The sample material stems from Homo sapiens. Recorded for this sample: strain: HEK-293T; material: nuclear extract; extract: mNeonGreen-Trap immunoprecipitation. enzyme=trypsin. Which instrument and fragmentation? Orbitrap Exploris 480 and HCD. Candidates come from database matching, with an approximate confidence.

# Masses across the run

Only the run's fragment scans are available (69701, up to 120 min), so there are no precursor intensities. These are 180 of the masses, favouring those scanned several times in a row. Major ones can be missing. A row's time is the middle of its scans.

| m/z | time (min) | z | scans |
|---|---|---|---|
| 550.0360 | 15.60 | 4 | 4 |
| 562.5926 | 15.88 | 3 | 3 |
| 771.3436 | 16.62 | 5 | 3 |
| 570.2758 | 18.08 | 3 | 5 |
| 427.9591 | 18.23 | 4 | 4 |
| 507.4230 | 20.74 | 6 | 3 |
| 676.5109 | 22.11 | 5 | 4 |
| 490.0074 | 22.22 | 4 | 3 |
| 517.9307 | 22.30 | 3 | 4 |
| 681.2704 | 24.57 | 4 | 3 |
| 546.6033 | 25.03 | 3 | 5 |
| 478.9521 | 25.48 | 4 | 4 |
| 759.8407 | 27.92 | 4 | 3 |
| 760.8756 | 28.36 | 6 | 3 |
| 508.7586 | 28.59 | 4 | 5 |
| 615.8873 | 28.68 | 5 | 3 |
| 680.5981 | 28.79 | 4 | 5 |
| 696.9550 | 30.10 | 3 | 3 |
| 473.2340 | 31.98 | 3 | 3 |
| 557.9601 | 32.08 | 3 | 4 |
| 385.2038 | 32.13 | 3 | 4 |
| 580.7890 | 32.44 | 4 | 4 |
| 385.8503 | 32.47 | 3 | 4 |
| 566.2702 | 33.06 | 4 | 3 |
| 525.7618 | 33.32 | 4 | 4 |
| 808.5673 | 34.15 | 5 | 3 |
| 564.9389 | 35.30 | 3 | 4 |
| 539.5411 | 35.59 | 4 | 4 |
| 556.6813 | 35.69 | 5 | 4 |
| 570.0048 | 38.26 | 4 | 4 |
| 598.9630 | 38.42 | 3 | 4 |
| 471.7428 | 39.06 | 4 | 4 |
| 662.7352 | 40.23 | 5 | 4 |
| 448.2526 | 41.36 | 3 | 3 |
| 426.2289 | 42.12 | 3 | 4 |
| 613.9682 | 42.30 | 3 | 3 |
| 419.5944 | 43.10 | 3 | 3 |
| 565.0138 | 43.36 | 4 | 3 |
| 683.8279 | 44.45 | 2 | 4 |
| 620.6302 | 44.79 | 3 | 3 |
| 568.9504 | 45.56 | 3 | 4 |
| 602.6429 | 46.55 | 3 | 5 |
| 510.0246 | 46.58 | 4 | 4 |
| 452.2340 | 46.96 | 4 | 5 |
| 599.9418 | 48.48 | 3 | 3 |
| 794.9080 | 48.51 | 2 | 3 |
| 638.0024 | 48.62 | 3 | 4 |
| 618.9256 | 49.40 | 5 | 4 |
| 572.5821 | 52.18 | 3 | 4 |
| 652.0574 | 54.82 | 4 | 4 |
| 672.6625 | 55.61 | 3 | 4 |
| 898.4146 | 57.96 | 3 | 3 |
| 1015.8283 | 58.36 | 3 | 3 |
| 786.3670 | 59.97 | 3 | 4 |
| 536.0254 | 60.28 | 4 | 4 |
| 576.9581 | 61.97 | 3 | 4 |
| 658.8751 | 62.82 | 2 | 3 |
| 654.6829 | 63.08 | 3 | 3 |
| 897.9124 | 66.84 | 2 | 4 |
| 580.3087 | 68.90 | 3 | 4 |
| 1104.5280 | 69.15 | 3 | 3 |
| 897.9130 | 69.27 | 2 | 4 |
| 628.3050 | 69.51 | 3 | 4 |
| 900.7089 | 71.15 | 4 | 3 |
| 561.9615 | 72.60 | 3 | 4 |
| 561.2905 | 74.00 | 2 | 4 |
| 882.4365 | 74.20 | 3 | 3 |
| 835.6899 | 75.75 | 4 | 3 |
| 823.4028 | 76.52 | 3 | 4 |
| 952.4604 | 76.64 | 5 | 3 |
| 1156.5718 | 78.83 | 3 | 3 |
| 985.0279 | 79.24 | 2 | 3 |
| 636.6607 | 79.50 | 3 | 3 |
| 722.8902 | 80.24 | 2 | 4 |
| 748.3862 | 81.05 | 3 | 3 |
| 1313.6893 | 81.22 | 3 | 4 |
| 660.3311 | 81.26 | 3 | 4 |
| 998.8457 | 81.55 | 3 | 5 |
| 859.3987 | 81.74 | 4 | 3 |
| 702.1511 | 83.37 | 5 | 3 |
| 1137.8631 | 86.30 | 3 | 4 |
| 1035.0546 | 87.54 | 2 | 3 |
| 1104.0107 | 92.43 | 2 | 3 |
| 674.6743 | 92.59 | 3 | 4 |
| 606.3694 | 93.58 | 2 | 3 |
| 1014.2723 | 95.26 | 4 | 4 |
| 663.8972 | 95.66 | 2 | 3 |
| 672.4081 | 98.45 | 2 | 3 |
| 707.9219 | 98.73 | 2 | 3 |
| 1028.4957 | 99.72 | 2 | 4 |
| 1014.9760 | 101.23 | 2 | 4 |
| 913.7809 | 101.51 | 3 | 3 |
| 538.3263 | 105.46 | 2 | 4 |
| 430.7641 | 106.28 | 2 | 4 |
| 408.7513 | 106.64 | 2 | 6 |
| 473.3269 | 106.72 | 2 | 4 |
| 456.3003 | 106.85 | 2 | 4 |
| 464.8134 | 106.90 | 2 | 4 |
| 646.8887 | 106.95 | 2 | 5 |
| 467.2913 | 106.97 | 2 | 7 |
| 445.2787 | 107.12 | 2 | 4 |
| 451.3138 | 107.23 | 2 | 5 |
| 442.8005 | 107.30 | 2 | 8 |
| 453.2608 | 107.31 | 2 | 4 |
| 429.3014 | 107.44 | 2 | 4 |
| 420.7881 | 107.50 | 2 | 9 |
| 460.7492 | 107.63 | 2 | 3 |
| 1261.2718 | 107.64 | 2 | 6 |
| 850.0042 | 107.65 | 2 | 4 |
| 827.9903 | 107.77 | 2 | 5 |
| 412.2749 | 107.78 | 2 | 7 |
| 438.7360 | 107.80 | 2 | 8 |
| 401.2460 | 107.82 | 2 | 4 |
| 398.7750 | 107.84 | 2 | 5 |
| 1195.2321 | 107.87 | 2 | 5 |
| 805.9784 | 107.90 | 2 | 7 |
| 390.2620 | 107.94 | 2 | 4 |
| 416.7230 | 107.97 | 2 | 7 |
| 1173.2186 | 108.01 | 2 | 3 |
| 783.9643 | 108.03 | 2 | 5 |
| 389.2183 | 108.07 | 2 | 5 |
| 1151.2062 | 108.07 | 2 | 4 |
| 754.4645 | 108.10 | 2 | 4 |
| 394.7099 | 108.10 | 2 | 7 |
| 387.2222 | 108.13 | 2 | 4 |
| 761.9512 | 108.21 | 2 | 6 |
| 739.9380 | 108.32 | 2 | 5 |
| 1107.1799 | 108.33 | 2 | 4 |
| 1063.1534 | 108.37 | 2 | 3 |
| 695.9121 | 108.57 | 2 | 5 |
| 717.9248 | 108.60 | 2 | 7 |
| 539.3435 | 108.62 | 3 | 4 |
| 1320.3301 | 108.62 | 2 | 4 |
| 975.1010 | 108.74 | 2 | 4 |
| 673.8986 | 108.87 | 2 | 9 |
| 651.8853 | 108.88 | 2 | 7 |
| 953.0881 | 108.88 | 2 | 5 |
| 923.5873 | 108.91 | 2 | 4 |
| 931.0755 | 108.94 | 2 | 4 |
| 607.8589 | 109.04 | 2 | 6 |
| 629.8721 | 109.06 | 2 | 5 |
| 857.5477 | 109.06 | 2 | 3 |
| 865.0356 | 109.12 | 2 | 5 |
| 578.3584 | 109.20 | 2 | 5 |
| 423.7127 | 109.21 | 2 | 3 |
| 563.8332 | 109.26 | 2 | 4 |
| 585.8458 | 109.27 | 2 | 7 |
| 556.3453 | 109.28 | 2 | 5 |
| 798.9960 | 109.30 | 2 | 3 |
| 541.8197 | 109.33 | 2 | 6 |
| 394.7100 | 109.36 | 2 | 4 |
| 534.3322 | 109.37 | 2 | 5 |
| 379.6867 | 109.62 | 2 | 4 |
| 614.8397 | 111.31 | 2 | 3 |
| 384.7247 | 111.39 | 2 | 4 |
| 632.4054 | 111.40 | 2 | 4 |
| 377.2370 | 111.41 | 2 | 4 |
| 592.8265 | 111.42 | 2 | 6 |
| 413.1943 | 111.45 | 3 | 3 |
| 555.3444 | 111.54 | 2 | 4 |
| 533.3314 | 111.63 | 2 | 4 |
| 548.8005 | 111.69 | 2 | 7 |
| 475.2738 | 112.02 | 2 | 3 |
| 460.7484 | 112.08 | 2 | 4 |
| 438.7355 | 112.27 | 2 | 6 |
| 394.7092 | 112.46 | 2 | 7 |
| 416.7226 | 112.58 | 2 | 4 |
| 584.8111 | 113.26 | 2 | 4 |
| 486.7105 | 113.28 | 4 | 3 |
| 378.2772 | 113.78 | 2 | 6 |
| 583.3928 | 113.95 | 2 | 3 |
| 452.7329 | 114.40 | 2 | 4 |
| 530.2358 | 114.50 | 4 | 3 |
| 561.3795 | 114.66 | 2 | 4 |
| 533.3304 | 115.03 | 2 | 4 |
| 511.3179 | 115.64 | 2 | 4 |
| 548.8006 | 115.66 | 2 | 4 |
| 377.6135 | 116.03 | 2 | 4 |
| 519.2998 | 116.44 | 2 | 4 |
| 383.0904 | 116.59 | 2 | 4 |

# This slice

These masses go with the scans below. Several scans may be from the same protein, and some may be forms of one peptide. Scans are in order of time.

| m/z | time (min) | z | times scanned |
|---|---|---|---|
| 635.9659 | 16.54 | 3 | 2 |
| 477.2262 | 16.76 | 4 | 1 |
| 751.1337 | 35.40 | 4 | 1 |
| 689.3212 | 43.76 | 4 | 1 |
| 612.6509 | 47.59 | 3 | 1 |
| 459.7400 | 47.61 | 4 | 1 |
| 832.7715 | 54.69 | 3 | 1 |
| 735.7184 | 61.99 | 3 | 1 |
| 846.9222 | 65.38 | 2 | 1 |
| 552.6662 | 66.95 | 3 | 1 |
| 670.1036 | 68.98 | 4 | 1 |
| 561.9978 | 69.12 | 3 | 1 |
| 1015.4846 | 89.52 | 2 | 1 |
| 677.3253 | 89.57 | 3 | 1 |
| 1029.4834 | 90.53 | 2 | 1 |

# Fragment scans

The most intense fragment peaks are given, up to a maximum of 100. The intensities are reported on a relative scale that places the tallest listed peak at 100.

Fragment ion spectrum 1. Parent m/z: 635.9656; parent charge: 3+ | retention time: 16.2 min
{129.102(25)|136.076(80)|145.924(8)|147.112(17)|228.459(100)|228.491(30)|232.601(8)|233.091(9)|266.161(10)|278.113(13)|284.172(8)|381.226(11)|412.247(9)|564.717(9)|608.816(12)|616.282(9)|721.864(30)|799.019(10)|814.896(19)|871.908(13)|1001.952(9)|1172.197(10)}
Marked peaks: y1-H2O (129.102) | Y immonium (136.076) | y1 (147.112) | y2-H2O (266.161) | b2 (278.113) | y2 (284.172) | y3 (381.226) | y10++ (608.816) | y12++ (721.864) | y14++ (814.896) | y15++ (871.908)
Best hit: YNGEPEHIERNDAPHK - fairly high
From: Delta(14)-sterol reductase LBR (LBR, Q14739)

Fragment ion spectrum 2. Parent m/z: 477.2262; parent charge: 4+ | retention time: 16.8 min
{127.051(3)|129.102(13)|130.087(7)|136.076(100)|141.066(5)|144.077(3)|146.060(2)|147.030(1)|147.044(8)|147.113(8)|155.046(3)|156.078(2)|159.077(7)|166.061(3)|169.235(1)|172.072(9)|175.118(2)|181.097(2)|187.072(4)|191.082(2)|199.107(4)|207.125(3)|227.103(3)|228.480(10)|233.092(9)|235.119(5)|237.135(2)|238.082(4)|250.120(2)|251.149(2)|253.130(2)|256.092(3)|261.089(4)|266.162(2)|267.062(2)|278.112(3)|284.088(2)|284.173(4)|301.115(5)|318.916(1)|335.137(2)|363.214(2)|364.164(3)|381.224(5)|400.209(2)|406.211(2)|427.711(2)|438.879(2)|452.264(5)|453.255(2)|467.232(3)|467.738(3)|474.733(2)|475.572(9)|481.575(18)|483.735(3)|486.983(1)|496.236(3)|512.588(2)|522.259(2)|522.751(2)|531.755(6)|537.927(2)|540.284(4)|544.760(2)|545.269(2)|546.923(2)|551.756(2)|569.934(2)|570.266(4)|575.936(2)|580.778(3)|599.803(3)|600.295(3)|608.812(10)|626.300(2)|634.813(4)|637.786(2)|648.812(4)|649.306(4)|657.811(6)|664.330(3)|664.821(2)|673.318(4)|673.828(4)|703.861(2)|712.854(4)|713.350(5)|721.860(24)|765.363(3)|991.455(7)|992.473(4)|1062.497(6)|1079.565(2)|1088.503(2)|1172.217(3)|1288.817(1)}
Same neutral mass as scan 1, at another charge. Recurring here: scan 1's b2, y1, y2, y3, y10++ and y12++.
Marked peaks: y1-H2O (129.102) | y1-NH3 (130.087) | Y immonium (136.076) | NG-CO internal (144.077) | y1 (147.113) | GE-CO internal (159.077) | NG internal (172.072) | GE internal (187.072) | EP-CO internal (199.107) | PH-CO internal (207.125) | EP internal (227.103) | PH internal (235.119) | a2 (250.120) | HI internal (251.149) | b2-NH3 (261.089) | y2-H2O (266.162) | b2 (278.112) | y2 (284.173) | NGE internal (301.115) | b3 (335.137) | y3-H2O (363.214) | PEH internal (364.164) | y3 (381.224) | y10+++ (406.211) | y4 (452.264) | y8-H2O++ (474.733) | y12+++ (481.575) | y8++ (483.735) | y9++ (540.284) | y10-H2O++ (599.803) | y10-NH3++ (600.295) | y10++ (608.812) | y11-H2O++ (664.330) | y11-NH3++ (664.821) | y12-H2O++ (712.854) | y12-NH3++ (713.350) | y12++ (721.860) | y9 (1079.565)
Best hit: YNGEPEHIERNDAPHK - high
From: Delta(14)-sterol reductase LBR (LBR, Q14739)

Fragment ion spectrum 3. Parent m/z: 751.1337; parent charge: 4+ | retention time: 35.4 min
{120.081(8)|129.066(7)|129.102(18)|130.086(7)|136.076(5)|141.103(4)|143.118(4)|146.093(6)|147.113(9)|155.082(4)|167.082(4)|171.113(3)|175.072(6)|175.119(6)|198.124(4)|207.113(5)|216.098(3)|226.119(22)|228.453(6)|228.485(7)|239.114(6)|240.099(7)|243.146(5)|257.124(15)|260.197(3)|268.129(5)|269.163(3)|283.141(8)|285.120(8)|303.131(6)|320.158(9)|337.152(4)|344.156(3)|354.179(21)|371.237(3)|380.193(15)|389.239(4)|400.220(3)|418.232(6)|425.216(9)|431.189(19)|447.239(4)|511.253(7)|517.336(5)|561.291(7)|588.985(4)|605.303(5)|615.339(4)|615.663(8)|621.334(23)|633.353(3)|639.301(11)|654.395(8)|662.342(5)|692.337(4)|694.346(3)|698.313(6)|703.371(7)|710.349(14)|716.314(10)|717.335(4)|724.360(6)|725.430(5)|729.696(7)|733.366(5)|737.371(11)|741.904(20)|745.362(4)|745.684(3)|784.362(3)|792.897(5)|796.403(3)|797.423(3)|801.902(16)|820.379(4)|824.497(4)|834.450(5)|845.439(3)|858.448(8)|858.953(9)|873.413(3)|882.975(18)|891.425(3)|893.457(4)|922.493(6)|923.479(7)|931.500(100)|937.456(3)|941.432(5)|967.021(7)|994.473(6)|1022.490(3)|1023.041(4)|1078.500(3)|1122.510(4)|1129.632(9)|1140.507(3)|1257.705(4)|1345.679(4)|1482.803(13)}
Marked peaks: F immonium (120.081) | y1-H2O (129.102) | y1-NH3 (130.086) | VA-CO internal (143.118) | y1 (147.113) | PG internal (155.082) | VA internal (171.113) | b2 (175.072) | QP-CO internal (198.124) | SQ internal (216.098) | QP internal (226.119) | QQ internal (257.124) | y2 (260.197) | PGQ internal (283.141) | b3-H2O (285.120) | b3 (303.131) | SQQ internal (344.156) | QQP internal (354.179) | PPGQ internal (380.193) | y3 (389.239) | PQQA internal (425.216) | b4 (431.189) | PSTPQ internal (511.253) | y4 (517.336) | y16+++ (588.985) | PPGQPQ internal (605.303) | y17+++ (621.334) | y5 (654.395) | b7-H2O (698.313) | b7 (716.314) | y6 (725.430) | y13++ (741.904) | y14-NH3++ (797.423) | y7 (824.497) | y15++ (834.450) | y16++ (882.975) | y17-H2O++ (922.493) | y17++ (931.500) | b9 (941.432) | y18++ (967.021) | b11-H2O (1122.510) | y10 (1129.632) | y11 (1257.705) | y13 (1482.803)
Best hit: SSQQPSTPQQAPPGQPQQGTFVAHKEIK - high
From: Zinc finger CCCH domain-containing protein 18 (ZC3H18, Q86VM9)

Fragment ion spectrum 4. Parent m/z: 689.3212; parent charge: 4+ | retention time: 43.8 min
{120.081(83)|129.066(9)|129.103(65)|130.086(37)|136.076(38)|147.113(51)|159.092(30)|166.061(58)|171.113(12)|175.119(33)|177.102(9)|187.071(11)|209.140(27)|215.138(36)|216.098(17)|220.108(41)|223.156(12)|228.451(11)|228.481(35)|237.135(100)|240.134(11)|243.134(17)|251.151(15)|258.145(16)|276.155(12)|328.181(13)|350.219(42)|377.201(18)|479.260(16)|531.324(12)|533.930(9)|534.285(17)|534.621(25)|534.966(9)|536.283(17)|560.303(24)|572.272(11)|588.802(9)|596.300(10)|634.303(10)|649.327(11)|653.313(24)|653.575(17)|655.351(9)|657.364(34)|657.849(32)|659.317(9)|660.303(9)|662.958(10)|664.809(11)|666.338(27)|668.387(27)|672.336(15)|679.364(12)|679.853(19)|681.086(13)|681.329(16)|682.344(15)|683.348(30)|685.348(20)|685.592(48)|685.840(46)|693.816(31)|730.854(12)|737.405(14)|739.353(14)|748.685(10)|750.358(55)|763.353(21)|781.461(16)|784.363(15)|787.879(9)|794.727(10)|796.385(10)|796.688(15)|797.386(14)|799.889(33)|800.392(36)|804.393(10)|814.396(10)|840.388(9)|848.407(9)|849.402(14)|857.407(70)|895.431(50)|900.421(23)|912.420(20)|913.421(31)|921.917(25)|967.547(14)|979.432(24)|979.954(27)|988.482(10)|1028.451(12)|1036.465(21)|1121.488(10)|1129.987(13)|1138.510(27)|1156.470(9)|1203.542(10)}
Marked peaks: F immonium (120.081) | y1-H2O (129.103) | y1-NH3 (130.086) | y1 (147.113) | a2 (209.140) | b2 (237.135) | b4++ (240.134) | y2-H2O (258.145) | y2 (276.155) | b3 (350.219) | y3 (377.201) | b4 (479.260) | b5 (536.283) | y5 (634.303) | a6 (655.351) | b6 (683.348) | y11++ (693.816) | y12++ (750.358) | y6 (763.353) | b7 (797.386) | y13++ (799.889) | y13++ M+1 (800.392) | y14-H2O++ (848.407) | y14++ (857.407) | b8 (912.420) | y15-NH3++ (913.421) | y15++ (921.917) | y16++ (979.432) | y17++ (1036.465) | y19-NH3++ (1129.987) | y19++ (1138.510)
Best hit: VHLEGFNDEDVISRQDHEQETEK - high
From: Afadin- and alpha-actinin-binding protein (SSX2IP, Q9Y2D8)

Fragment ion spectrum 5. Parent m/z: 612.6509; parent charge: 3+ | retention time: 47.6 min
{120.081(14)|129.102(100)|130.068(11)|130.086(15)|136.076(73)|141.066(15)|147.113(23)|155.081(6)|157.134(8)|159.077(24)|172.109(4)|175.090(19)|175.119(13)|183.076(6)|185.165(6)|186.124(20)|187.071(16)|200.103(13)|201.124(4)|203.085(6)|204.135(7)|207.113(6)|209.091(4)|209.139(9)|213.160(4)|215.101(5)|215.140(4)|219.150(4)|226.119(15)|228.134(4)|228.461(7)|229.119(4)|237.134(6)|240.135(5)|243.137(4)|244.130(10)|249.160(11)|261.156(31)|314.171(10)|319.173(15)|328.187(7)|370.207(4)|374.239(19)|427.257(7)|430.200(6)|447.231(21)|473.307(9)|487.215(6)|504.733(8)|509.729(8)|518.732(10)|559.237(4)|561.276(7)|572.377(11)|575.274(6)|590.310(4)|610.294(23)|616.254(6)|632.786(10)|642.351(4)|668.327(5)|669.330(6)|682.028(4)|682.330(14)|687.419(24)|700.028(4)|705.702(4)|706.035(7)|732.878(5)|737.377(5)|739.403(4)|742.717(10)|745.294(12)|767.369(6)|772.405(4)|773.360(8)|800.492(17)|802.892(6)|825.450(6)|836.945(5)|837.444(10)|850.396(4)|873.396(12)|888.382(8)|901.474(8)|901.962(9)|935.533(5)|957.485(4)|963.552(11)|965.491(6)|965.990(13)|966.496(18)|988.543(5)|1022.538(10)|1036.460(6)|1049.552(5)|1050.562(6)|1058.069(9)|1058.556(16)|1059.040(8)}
Marked peaks: y1-H2O (129.102) | y1-NH3 (130.086) | Y immonium (136.076) | y1 (147.113) | a2 (159.077) | b2 (187.071) | y2-NH3 (244.130) | y2 (261.156) | DVV internal (314.171) | IDV internal (328.187) | y3 (374.239) | IDVV internal (427.257) | y4 (473.307) | b5 (487.215) | b9-H2O++ (509.729) | b9++ (518.732) | y5 (572.377) | b10++ (575.274) | b6 (616.254) | b11++ (632.786) | b12++ (682.330) | y12++ (732.878) | b7 (745.294) | y7 (800.492) | y14++ (825.450) | b8 (873.396) | y8 (963.552) | b9 (1036.460)
Best hit: GEGKDEEKYIDVVINK - high
From: KH domain-containing, RNA-binding, signal transduction-associated protein 3 (KHDRBS3, O75525)

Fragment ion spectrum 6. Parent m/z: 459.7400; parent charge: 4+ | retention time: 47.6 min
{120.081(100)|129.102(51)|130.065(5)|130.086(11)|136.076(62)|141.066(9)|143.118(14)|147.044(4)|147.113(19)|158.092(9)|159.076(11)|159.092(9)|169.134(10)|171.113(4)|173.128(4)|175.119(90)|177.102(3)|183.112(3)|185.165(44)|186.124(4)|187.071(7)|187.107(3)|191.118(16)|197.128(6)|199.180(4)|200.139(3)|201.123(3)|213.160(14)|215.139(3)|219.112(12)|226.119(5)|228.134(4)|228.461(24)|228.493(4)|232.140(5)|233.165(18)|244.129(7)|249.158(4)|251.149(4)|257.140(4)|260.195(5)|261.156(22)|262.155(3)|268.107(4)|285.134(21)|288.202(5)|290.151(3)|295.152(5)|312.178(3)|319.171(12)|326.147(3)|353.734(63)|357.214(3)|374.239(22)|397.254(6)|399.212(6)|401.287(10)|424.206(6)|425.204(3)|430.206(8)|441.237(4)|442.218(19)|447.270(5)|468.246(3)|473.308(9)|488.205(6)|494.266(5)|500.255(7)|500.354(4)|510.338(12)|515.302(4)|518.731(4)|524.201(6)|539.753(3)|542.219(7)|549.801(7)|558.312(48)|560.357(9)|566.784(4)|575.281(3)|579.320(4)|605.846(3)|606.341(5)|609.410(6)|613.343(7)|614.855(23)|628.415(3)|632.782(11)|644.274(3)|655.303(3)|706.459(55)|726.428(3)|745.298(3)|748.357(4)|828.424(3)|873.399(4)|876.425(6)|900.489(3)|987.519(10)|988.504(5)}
The same neutral mass as scan 5, in a different charge state and at about the same time. The peaks in common include that scan's b8, b9++, b10++, b11++, y1, y2, y3 and y4.
Marked peaks: y1-H2O (129.102) | y1-NH3 (130.086) | Y immonium (136.076) | y1 (147.113) | a2 (159.076) | b2 (187.071) | y2-NH3 (244.129) | y2 (261.156) | y3-NH3 (357.214) | y3 (374.239) | y4 (473.308) | b9++ (518.731) | b10++ (575.281) | b11++ (632.782) | b7 (745.298) | b8 (873.399)
Best hit: GEGKDEEKYIDVVINK - high
From: KH domain-containing, RNA-binding, signal transduction-associated protein 3 (KHDRBS3, O75525)
Apparently also in the isolation window: AFAVSSSLITHSR [z=3] - y1 (175.119) | b2 (219.112) | b3 (290.151) | y3 (399.212) | y4 (500.255) | y5 (613.343) | y6 (726.428) | y8 (900.489) | y9 (987.519)

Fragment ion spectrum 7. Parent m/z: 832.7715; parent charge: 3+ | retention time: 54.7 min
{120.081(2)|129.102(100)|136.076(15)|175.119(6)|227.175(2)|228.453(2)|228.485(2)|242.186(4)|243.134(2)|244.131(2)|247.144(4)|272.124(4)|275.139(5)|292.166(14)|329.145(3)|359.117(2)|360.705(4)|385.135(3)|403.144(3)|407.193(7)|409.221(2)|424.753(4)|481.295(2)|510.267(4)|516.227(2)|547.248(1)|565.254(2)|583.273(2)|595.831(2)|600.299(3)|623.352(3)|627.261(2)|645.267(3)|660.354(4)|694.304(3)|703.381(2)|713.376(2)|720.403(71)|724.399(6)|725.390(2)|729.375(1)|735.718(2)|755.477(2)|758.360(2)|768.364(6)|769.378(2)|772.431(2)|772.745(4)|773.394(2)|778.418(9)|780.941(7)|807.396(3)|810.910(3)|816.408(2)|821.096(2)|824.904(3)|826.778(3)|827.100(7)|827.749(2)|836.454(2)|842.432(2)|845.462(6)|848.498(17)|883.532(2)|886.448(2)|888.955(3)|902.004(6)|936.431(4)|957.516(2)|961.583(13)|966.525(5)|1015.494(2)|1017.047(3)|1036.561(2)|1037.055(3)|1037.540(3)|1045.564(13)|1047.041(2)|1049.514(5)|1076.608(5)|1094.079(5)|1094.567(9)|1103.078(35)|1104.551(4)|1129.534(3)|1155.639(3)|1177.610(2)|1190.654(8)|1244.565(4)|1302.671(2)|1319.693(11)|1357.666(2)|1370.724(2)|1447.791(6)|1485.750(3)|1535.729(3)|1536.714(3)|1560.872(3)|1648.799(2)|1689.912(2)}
Marked peaks: F immonium (120.081) | Y immonium (136.076) | y1 (175.119) | LK internal (242.186) | EL internal (243.134) | KD internal (244.131) | b2-NH3 (275.139) | b2 (292.166) | END internal (359.117) | y6++ (360.705) | DGTE internal (403.144) | b3 (407.193) | y3 (409.221) | y7++ (424.753) | y8++ (481.295) | y4 (510.267) | b5-H2O (547.248) | y10++ (595.831) | y5 (623.352) | y11++ (660.354) | b6 (694.304) | y6-NH3 (703.381) | y6 (720.403) | y12++ (724.399) | y19+++ (735.718) | b13++ (768.364) | y13-NH3++ (772.431) | y20+++ (778.418) | y13++ (780.941) | b14++ (824.904) | precursor-NH3+++ (827.100) | y14-H2O++ (836.454) | y14++ (845.462) | y7 (848.498) | b15++ (888.955) | y15++ (902.004) | b8 (936.431) | y16-H2O++ (957.516) | y8 (961.583) | y16++ (966.525) | y17++ (1017.047) | y18-H2O++ (1036.561) | y18-NH3++ (1037.055) | y18++ (1045.564) | b9 (1049.514) | y9 (1076.608) | y19-NH3++ (1094.567) | y19++ (1103.078) | b10 (1177.610) | y10 (1190.654) | y11-NH3 (1302.671) | y11 (1319.693) | y12 (1447.791) | b13 (1535.729) | y13 (1560.872) | b14 (1648.799) | y14 (1689.912)
Best hit: YKDGTELELKENDIKPLTSFR - high
From: Delta(14)-sterol reductase LBR (LBR, Q14739)

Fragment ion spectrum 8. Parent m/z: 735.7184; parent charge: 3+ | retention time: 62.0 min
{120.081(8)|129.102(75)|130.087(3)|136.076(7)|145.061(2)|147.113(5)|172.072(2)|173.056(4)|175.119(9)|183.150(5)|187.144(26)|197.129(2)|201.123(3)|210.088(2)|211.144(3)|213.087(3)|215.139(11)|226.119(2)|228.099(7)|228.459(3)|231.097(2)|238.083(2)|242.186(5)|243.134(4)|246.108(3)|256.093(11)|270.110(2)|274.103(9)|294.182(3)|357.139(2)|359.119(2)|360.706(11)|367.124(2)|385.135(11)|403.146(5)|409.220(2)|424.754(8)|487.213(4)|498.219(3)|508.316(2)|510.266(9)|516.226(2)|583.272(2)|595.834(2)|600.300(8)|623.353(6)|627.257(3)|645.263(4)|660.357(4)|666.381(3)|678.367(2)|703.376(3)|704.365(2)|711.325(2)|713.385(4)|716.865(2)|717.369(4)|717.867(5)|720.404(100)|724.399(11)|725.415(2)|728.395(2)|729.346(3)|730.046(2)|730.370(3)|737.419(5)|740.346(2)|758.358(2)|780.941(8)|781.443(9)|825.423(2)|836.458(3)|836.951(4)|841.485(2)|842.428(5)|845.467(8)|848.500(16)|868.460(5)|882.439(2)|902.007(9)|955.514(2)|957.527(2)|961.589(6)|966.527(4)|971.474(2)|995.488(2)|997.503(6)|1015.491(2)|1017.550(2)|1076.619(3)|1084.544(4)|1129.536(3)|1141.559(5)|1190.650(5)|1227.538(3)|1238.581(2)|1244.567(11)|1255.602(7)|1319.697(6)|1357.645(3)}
Against scan 7, this peptide measures about 291.16 Da lighter. Shared peaks include that scan's y10++, y11, y11++, y12++, y13++, y14++, y15++ and y16++. Moved by the same mass: that scan's b6 to 403.146 (b4 here), b9 to 758.358 (b7 here), b13 to 1244.567 (b11 here), b14 to 1357.645 (b12 here).
Marked peaks: F immonium (120.081) | a2 (145.061) | b2 (173.056) | y1 (175.119) | PL-CO internal (183.150) | LT-CO internal (187.144) | LT-H2O internal (197.129) | PL internal (211.144) | TE-H2O internal (213.087) | LT internal (215.139) | TE internal (231.097) | LK internal (242.186) | EL internal (243.134) | a3 (246.108) | b3-H2O (256.093) | b3 (274.103) | END internal (359.119) | y6++ (360.706) | b4-H2O (385.135) | b4 (403.146) | y3 (409.220) | y7++ (424.754) | KEND internal (487.213) | b5-H2O (498.219) | y4 (510.266) | b5 (516.226) | y10++ (595.834) | y5 (623.353) | b6-H2O (627.257) | y11++ (660.357) | y17+++ (678.367) | y6-NH3 (703.376) | y6 (720.404) | y12++ (724.399) | precursor-NH3+++ (730.046) | b7-H2O (740.346) | b7 (758.358) | y13++ (780.941) | y13++ M+1 (781.443) | y14-H2O++ (836.458) | y14-NH3++ (836.951) | y14++ (845.467) | y7 (848.500) | y15++ (902.007) | y16-H2O++ (957.527) | y8 (961.589) | y16++ (966.527) | b9 (1015.491) | y9 (1076.619) | b10 (1129.536) | y10 (1190.650) | b11-NH3 (1227.538) | b11 (1244.567) | y11 (1319.697) | b12 (1357.645)
Best hit: DGTELELKENDIKPLTSFR - high
From: Delta(14)-sterol reductase LBR (LBR, Q14739)

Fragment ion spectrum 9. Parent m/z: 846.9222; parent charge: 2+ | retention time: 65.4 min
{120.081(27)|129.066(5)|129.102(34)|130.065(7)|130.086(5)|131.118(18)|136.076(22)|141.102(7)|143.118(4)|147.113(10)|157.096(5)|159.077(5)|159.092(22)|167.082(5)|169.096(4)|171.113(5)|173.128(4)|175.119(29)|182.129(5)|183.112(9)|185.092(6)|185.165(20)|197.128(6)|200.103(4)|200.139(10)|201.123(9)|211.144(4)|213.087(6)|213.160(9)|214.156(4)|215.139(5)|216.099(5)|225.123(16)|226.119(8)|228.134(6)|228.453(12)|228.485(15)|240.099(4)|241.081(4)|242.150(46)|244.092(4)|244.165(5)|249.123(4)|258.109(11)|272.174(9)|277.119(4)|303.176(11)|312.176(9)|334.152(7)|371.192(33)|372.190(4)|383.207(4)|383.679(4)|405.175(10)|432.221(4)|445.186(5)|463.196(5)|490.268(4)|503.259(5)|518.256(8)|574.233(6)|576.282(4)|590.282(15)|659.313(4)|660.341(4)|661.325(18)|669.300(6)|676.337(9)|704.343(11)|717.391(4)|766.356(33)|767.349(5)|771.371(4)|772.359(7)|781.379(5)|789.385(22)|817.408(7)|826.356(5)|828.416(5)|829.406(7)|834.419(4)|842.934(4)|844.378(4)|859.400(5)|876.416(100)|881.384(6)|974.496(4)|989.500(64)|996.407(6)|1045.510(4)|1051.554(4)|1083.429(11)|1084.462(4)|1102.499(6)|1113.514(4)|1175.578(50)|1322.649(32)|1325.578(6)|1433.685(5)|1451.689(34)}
Marked peaks: F immonium (120.081) | AS internal (159.077) | W immonium (159.092) | IS-CO internal (173.128) | y1 (175.119) | IS-H2O internal (183.112) | QA internal (200.103) | IS internal (201.123) | a2 (214.156) | SQ internal (216.099) | b2-NH3 (225.123) | QE-H2O internal (240.099) | b2 (242.150) | EF-CO internal (249.123) | QE internal (258.109) | EF internal (277.119) | y2 (303.176) | FW internal (334.152) | b3 (371.192) | QEF internal (405.175) | y3 (432.221) | EFW-H2O internal (445.186) | EFW internal (463.196) | a4 (490.268) | y4 (503.259) | b4 (518.256) | EFWI internal (576.282) | y6 (661.325) | b5 (704.343) | y7-H2O (771.371) | y7-NH3 (772.359) | y13-H2O++ (781.379) | y7 (789.385) | y8 (876.416) | y9 (989.500) | y10 (1175.578) | y11 (1322.649) | y12-H2O (1433.685) | y12 (1451.689)
Best hit: LQEFWISQASAEQR - high
From: Probable ATP-dependent RNA helicase DHX34 (DHX34, Q14147)

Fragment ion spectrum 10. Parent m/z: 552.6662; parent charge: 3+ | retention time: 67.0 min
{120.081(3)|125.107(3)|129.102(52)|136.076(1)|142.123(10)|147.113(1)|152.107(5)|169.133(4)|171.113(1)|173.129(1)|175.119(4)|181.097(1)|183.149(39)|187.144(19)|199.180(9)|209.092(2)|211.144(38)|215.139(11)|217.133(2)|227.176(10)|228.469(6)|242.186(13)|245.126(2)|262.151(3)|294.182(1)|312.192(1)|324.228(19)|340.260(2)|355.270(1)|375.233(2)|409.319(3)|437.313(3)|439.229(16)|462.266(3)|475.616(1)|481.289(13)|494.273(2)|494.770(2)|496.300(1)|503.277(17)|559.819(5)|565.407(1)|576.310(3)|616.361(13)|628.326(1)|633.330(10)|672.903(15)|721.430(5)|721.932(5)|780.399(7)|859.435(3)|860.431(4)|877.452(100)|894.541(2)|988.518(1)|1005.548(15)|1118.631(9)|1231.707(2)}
Marked peaks: F immonium (120.081) | y1 (175.119) | PL-CO internal (183.149) | a2 (187.144) | LI-CO internal (199.180) | PL internal (211.144) | b2 (215.139) | LI internal (227.176) | LK internal (242.186) | y2-NH3 (245.126) | y2 (262.151) | b3-H2O (294.182) | b3 (312.192) | PLI internal (324.228) | LIL internal (340.260) | ILK internal (355.270) | y3 (375.233) | PLIL internal (437.313) | y8++ (439.229) | y4 (462.266) | y13+++ (481.289) | y9-H2O++ (494.273) | y9++ (503.277) | y10++ (559.819) | PLILK internal (565.407) | y5 (576.310) | y11++ (616.361) | y6 (633.330) | y12++ (672.903) | y13++ (721.430) | y13++ M+1 (721.932) | y7 (780.399) | y8-H2O (859.435) | y8-NH3 (860.431) | y8 (877.452) | y9-NH3 (988.518) | y9 (1005.548) | y10 (1118.631) | y11 (1231.707)
Best hit: LTPLILKPFGNSISR - high
From: Delta(14)-sterol reductase LBR (LBR, Q14739)

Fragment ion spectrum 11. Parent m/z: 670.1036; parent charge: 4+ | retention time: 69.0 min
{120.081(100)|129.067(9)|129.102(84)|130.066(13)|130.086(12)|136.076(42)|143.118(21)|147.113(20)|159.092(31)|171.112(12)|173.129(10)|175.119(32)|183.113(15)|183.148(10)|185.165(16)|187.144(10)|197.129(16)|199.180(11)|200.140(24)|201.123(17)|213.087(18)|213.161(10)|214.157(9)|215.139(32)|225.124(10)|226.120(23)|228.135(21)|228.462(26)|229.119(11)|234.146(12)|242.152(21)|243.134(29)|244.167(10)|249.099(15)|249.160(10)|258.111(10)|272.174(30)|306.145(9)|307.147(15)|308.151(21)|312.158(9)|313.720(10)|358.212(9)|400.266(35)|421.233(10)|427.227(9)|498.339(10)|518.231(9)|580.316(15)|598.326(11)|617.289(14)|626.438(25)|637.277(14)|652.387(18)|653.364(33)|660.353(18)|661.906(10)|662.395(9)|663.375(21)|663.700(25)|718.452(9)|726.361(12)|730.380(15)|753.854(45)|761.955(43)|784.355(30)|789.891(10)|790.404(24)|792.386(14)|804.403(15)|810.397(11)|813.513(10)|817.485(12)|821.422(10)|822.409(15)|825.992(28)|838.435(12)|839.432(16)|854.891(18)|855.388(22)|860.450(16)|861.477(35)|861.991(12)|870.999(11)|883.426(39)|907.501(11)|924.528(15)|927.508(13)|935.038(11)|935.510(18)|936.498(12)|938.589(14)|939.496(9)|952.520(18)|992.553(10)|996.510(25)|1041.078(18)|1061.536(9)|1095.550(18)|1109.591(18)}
Marked peaks: Y immonium (136.076) | y1 (175.119) | a2 (214.157) | b2-NH3 (225.124) | b2 (242.152) | b10-H2O++ (580.316) | y11-H2O++ (660.353) | b12-H2O++ (726.361) | y6 (784.355) | b7-H2O (821.422) | b7-NH3 (822.409) | b7 (839.432) | y7 (883.426) | a8 (924.528) | b8-NH3 (935.510) | b8 (952.520) | y8 (996.510) | y9 (1109.591)
Best hit: QIQREPSLPQYEVLIVDEVHER - fairly high
From: Probable ATP-dependent RNA helicase DHX34 (DHX34, Q14147)

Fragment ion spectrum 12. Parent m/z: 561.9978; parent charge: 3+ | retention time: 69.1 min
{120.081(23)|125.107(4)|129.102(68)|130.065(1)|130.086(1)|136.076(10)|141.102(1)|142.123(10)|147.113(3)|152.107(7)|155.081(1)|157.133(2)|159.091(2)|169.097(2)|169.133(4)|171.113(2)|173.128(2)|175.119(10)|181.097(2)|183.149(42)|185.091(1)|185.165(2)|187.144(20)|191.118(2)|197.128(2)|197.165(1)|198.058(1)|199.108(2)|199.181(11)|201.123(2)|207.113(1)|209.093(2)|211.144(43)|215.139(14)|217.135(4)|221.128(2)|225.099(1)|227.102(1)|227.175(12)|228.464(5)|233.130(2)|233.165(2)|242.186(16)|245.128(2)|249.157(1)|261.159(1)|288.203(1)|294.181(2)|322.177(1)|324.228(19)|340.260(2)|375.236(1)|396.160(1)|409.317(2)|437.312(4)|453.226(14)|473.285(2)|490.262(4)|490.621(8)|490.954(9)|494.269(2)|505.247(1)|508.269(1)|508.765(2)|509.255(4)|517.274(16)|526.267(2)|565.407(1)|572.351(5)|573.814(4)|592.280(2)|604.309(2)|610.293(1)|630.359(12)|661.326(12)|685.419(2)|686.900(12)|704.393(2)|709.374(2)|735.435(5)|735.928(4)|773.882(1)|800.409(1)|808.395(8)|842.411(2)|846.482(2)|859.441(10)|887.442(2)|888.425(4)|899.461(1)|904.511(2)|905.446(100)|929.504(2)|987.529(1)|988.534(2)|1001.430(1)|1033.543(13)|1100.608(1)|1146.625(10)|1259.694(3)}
Compared with scan 10, the neutral mass is about 27.99 Da heavier. Shared peaks include scan 10's b2, y1 and y3. Shifted by that mass: that scan's y4 to 490.262, y5 to 604.309, y6 to 661.326, y7 to 808.395, y8 to 905.446.
Marked peaks: F immonium (120.081) | TP-CO internal (171.113) | IS-CO internal (173.128) | y1 (175.119) | TP-H2O internal (181.097) | PL-CO internal (183.149) | a2 (187.144) | b2-H2O (197.128) | TP internal (199.108) | LI-CO internal (199.181) | IS internal (201.123) | PL internal (211.144) | b2 (215.139) | PF-CO internal (217.135) | LI internal (227.175) | LK internal (242.186) | PF internal (245.128) | b3-H2O (294.181) | PLI internal (324.228) | LIL internal (340.260) | y3 (375.236) | PLIL internal (437.312) | y8++ (453.226) | y4 (490.262) | y13+++ (490.621) | y13+++ M+1 (490.954) | y9-H2O++ (508.269) | y9-NH3++ (508.765) | y9++ (517.274) | PLILK internal (565.407) | y10++ (573.814) | y5 (604.309) | y11++ (630.359) | y6 (661.326) | y12++ (686.900) | y7 (808.395) | y8-H2O (887.442) | y8-NH3 (888.425) | y8 (905.446) | y9 (1033.543) | y10 (1146.625)
Best hit: LTPLILKPFGNS(fo)ISR - fairly high
From: Delta(14)-sterol reductase LBR (LBR, Q14739)

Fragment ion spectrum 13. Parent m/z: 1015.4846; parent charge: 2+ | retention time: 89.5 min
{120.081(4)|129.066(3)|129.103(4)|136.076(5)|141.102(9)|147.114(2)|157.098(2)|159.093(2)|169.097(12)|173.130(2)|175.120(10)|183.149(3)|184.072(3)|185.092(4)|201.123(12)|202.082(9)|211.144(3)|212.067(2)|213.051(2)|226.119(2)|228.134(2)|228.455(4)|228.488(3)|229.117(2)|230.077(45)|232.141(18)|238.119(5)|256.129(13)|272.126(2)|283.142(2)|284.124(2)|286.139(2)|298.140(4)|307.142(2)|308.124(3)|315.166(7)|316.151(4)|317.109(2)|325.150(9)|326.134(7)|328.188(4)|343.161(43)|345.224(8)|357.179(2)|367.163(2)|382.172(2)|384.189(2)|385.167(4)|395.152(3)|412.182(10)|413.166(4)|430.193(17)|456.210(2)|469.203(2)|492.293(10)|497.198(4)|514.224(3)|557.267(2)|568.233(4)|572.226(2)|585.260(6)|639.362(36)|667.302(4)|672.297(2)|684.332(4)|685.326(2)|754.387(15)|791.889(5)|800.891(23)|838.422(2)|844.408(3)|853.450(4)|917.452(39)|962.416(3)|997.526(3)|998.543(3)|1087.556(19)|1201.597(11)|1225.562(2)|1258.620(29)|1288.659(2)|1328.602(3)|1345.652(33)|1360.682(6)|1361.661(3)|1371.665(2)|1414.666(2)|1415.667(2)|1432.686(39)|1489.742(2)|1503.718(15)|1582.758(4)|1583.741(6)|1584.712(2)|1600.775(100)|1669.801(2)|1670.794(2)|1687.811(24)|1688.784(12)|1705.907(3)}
Marked peaks: F immonium (120.081) | Y immonium (136.076) | PA-CO internal (141.102) | SP-CO internal (157.098) | PA internal (169.097) | LS-CO internal (173.130) | y1 (175.120) | SP internal (185.092) | LS internal (201.123) | a2 (202.082) | b2-H2O (212.067) | b2-NH3 (213.051) | DL internal (229.117) | b2 (230.077) | y2 (232.141) | SPA-H2O internal (238.119) | SPA internal (256.129) | DLS-H2O internal (298.140) | a3 (315.166) | DLS internal (316.151) | b3-H2O (325.150) | b3-NH3 (326.134) | b3 (343.161) | y3 (345.224) | b4-H2O (412.182) | b4-NH3 (413.166) | b4 (430.193) | y4 (492.293) | PASSGN internal (514.224) | y5 (639.362) | b7-H2O (667.302) | y6 (754.387) | y15-H2O++ (791.889) | y15++ (800.891) | y16++ (844.408) | y7 (917.452) | y9 (1087.556) | y10 (1201.597) | y11 (1258.620) | y12 (1345.652) | y13-H2O (1414.666) | y13-NH3 (1415.667) | y13 (1432.686) | y14 (1503.718) | y15-H2O (1582.758) | y15-NH3 (1583.741) | y15 (1600.775) | y16-H2O (1669.801) | y16-NH3 (1670.794) | y16 (1687.811)
Best hit: NDLSPASSGNAVYDFFIGR - high
From: Delta(14)-sterol reductase LBR (LBR, Q14739)

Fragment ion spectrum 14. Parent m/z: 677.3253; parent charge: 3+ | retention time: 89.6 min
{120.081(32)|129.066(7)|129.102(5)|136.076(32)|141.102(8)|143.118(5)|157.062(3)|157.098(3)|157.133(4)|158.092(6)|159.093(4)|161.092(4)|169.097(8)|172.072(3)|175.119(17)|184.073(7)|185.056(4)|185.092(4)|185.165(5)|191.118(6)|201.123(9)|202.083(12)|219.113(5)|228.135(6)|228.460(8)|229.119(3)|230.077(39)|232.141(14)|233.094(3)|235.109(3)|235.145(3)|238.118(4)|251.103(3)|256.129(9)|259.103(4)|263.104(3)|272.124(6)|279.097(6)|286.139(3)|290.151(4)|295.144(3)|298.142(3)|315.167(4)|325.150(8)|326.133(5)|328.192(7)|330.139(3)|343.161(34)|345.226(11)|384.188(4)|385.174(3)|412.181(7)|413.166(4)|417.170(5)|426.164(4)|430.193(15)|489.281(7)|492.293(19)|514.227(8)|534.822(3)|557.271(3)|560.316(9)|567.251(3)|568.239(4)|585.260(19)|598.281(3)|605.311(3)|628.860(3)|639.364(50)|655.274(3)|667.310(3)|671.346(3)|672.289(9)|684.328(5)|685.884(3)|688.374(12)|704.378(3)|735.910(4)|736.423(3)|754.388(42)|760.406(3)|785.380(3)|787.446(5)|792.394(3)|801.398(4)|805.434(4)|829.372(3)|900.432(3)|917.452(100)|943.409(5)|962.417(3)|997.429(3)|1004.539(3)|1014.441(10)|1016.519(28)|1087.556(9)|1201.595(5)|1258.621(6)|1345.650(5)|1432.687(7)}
The same neutral mass as scan 13, at another charge and at about the same time. The peaks in common include scan 13's y5, y6, y7, y9, y10, y11, y12 and y13.
Marked peaks: F immonium (120.081) | Y immonium (136.076) | PA-CO internal (141.102) | SP-CO internal (157.098) | y1-NH3 (158.092) | PA internal (169.097) | GN internal (172.072) | y1 (175.119) | SP internal (185.092) | LS internal (201.123) | a2 (202.083) | DL internal (229.119) | b2 (230.077) | y2 (232.141) | DF-CO internal (235.109) | SPA-H2O internal (238.118) | YD-CO internal (251.103) | SPA internal (256.129) | SGN internal (259.103) | DF internal (263.104) | YD internal (279.097) | FF internal (295.144) | a3 (315.167) | b3-H2O (325.150) | b3-NH3 (326.133) | SGNA internal (330.139) | b3 (343.161) | y3 (345.226) | b4-H2O (412.181) | b4-NH3 (413.166) | YDF internal (426.164) | b4 (430.193) | y4 (492.293) | PASSGN internal (514.227) | b6 (598.281) | y5 (639.364) | b7-H2O (667.310) | y6 (754.388) | b9 (829.372) | y7-NH3 (900.432) | y7 (917.452) | b10 (943.409) | b11-NH3 (997.429) | b11 (1014.441) | y8 (1016.519) | y9 (1087.556) | y10 (1201.595) | y11 (1258.621) | y12 (1345.650) | y13 (1432.687)
Best hit: NDLSPASSGNAVYDFFIGR - high
From: Delta(14)-sterol reductase LBR (LBR, Q14739)

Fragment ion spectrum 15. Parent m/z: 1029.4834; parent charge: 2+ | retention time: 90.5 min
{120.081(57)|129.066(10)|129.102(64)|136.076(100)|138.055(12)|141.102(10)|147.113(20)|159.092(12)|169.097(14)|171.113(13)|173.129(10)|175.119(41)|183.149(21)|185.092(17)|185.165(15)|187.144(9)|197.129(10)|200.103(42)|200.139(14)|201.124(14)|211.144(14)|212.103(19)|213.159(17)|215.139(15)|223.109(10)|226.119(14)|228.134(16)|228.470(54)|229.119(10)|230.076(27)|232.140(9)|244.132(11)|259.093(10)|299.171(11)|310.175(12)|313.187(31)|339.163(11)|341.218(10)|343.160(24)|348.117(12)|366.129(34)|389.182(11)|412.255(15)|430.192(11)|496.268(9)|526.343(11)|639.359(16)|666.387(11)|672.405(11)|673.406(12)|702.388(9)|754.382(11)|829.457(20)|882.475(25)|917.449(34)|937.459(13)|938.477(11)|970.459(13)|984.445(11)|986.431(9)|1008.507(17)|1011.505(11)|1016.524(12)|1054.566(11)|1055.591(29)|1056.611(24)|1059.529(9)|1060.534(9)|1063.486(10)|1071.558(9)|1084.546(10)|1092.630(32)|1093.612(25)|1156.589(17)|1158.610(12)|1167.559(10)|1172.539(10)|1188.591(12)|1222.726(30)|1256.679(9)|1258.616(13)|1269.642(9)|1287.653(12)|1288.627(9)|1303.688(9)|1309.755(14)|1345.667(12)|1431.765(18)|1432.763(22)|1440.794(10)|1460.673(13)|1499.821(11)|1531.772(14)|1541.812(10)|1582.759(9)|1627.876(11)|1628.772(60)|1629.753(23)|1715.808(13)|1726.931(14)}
Relative to scan 13, this peptide measures about 28.00 Da heavier. Shared peaks include scan 13's b3, b4, y1, y2, y5, y6, y7 and y11. Shifted by that mass: that scan's y13 to 1460.673, y15 to 1628.772, y16 to 1715.808.
Marked peaks: F immonium (120.081) | Y immonium (136.076) | y1 (175.119) | b2 (230.076) | y2 (232.140) | b3 (343.160) | b4 (430.192) | y5 (639.359) | y6 (754.382) | y7 (917.449) | y8 (1016.524) | y11 (1258.616) | y13 (1460.673) | y15 (1628.772) | y16 (1715.808)
Best hit: NDLSPAS(fo)SGNAVYDFFIGR - medium; alternatively NDLSPASS(fo)GNAVYDFFIGR - very low
These differ only in where the modification sits.
From: Delta(14)-sterol reductase LBR (LBR, Q14739)

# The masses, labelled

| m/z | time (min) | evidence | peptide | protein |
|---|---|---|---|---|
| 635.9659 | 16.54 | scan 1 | YNGEPEHIERNDAPHK | LBR |
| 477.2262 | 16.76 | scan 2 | YNGEPEHIERNDAPHK | LBR |
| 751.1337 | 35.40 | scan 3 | SSQQPSTPQQAPPGQPQQGTFVAHKEIK | ZC3H18 |
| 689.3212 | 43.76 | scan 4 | VHLEGFNDEDVISRQDHEQETEK | SSX2IP |
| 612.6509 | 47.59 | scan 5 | GEGKDEEKYIDVVINK | KHDRBS3 |
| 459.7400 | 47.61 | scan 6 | GEGKDEEKYIDVVINK | KHDRBS3 |
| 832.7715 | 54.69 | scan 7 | YKDGTELELKENDIKPLTSFR | LBR |
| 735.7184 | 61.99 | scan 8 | DGTELELKENDIKPLTSFR | LBR |
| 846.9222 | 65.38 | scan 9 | LQEFWISQASAEQR | DHX34 |
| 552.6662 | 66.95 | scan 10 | LTPLILKPFGNSISR | LBR |
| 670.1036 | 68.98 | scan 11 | QIQREPSLPQYEVLIVDEVHER | DHX34 |
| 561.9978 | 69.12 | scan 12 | LTPLILKPFGNS(fo)ISR | LBR |
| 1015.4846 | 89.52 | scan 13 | NDLSPASSGNAVYDFFIGR | LBR |
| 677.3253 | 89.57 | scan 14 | NDLSPASSGNAVYDFFIGR | LBR |
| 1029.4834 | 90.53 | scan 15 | NDLSPAS(fo)SGNAVYDFFIGR (site uncertain) | LBR |

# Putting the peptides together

- Scans 1, 2, 7, 8, 10, 12, 13, 14 and 15: 5 peptides of Delta(14)-sterol reductase LBR (LBR, Q14739). These scans cover residues 41-61, 117-147 and 354-372 of its 615 residues.
- Scans 9 and 11: 2 peptides of Probable ATP-dependent RNA helicase DHX34 (DHX34, Q14147). These scans cover residues 263-284 and 475-488 of its 1143 residues.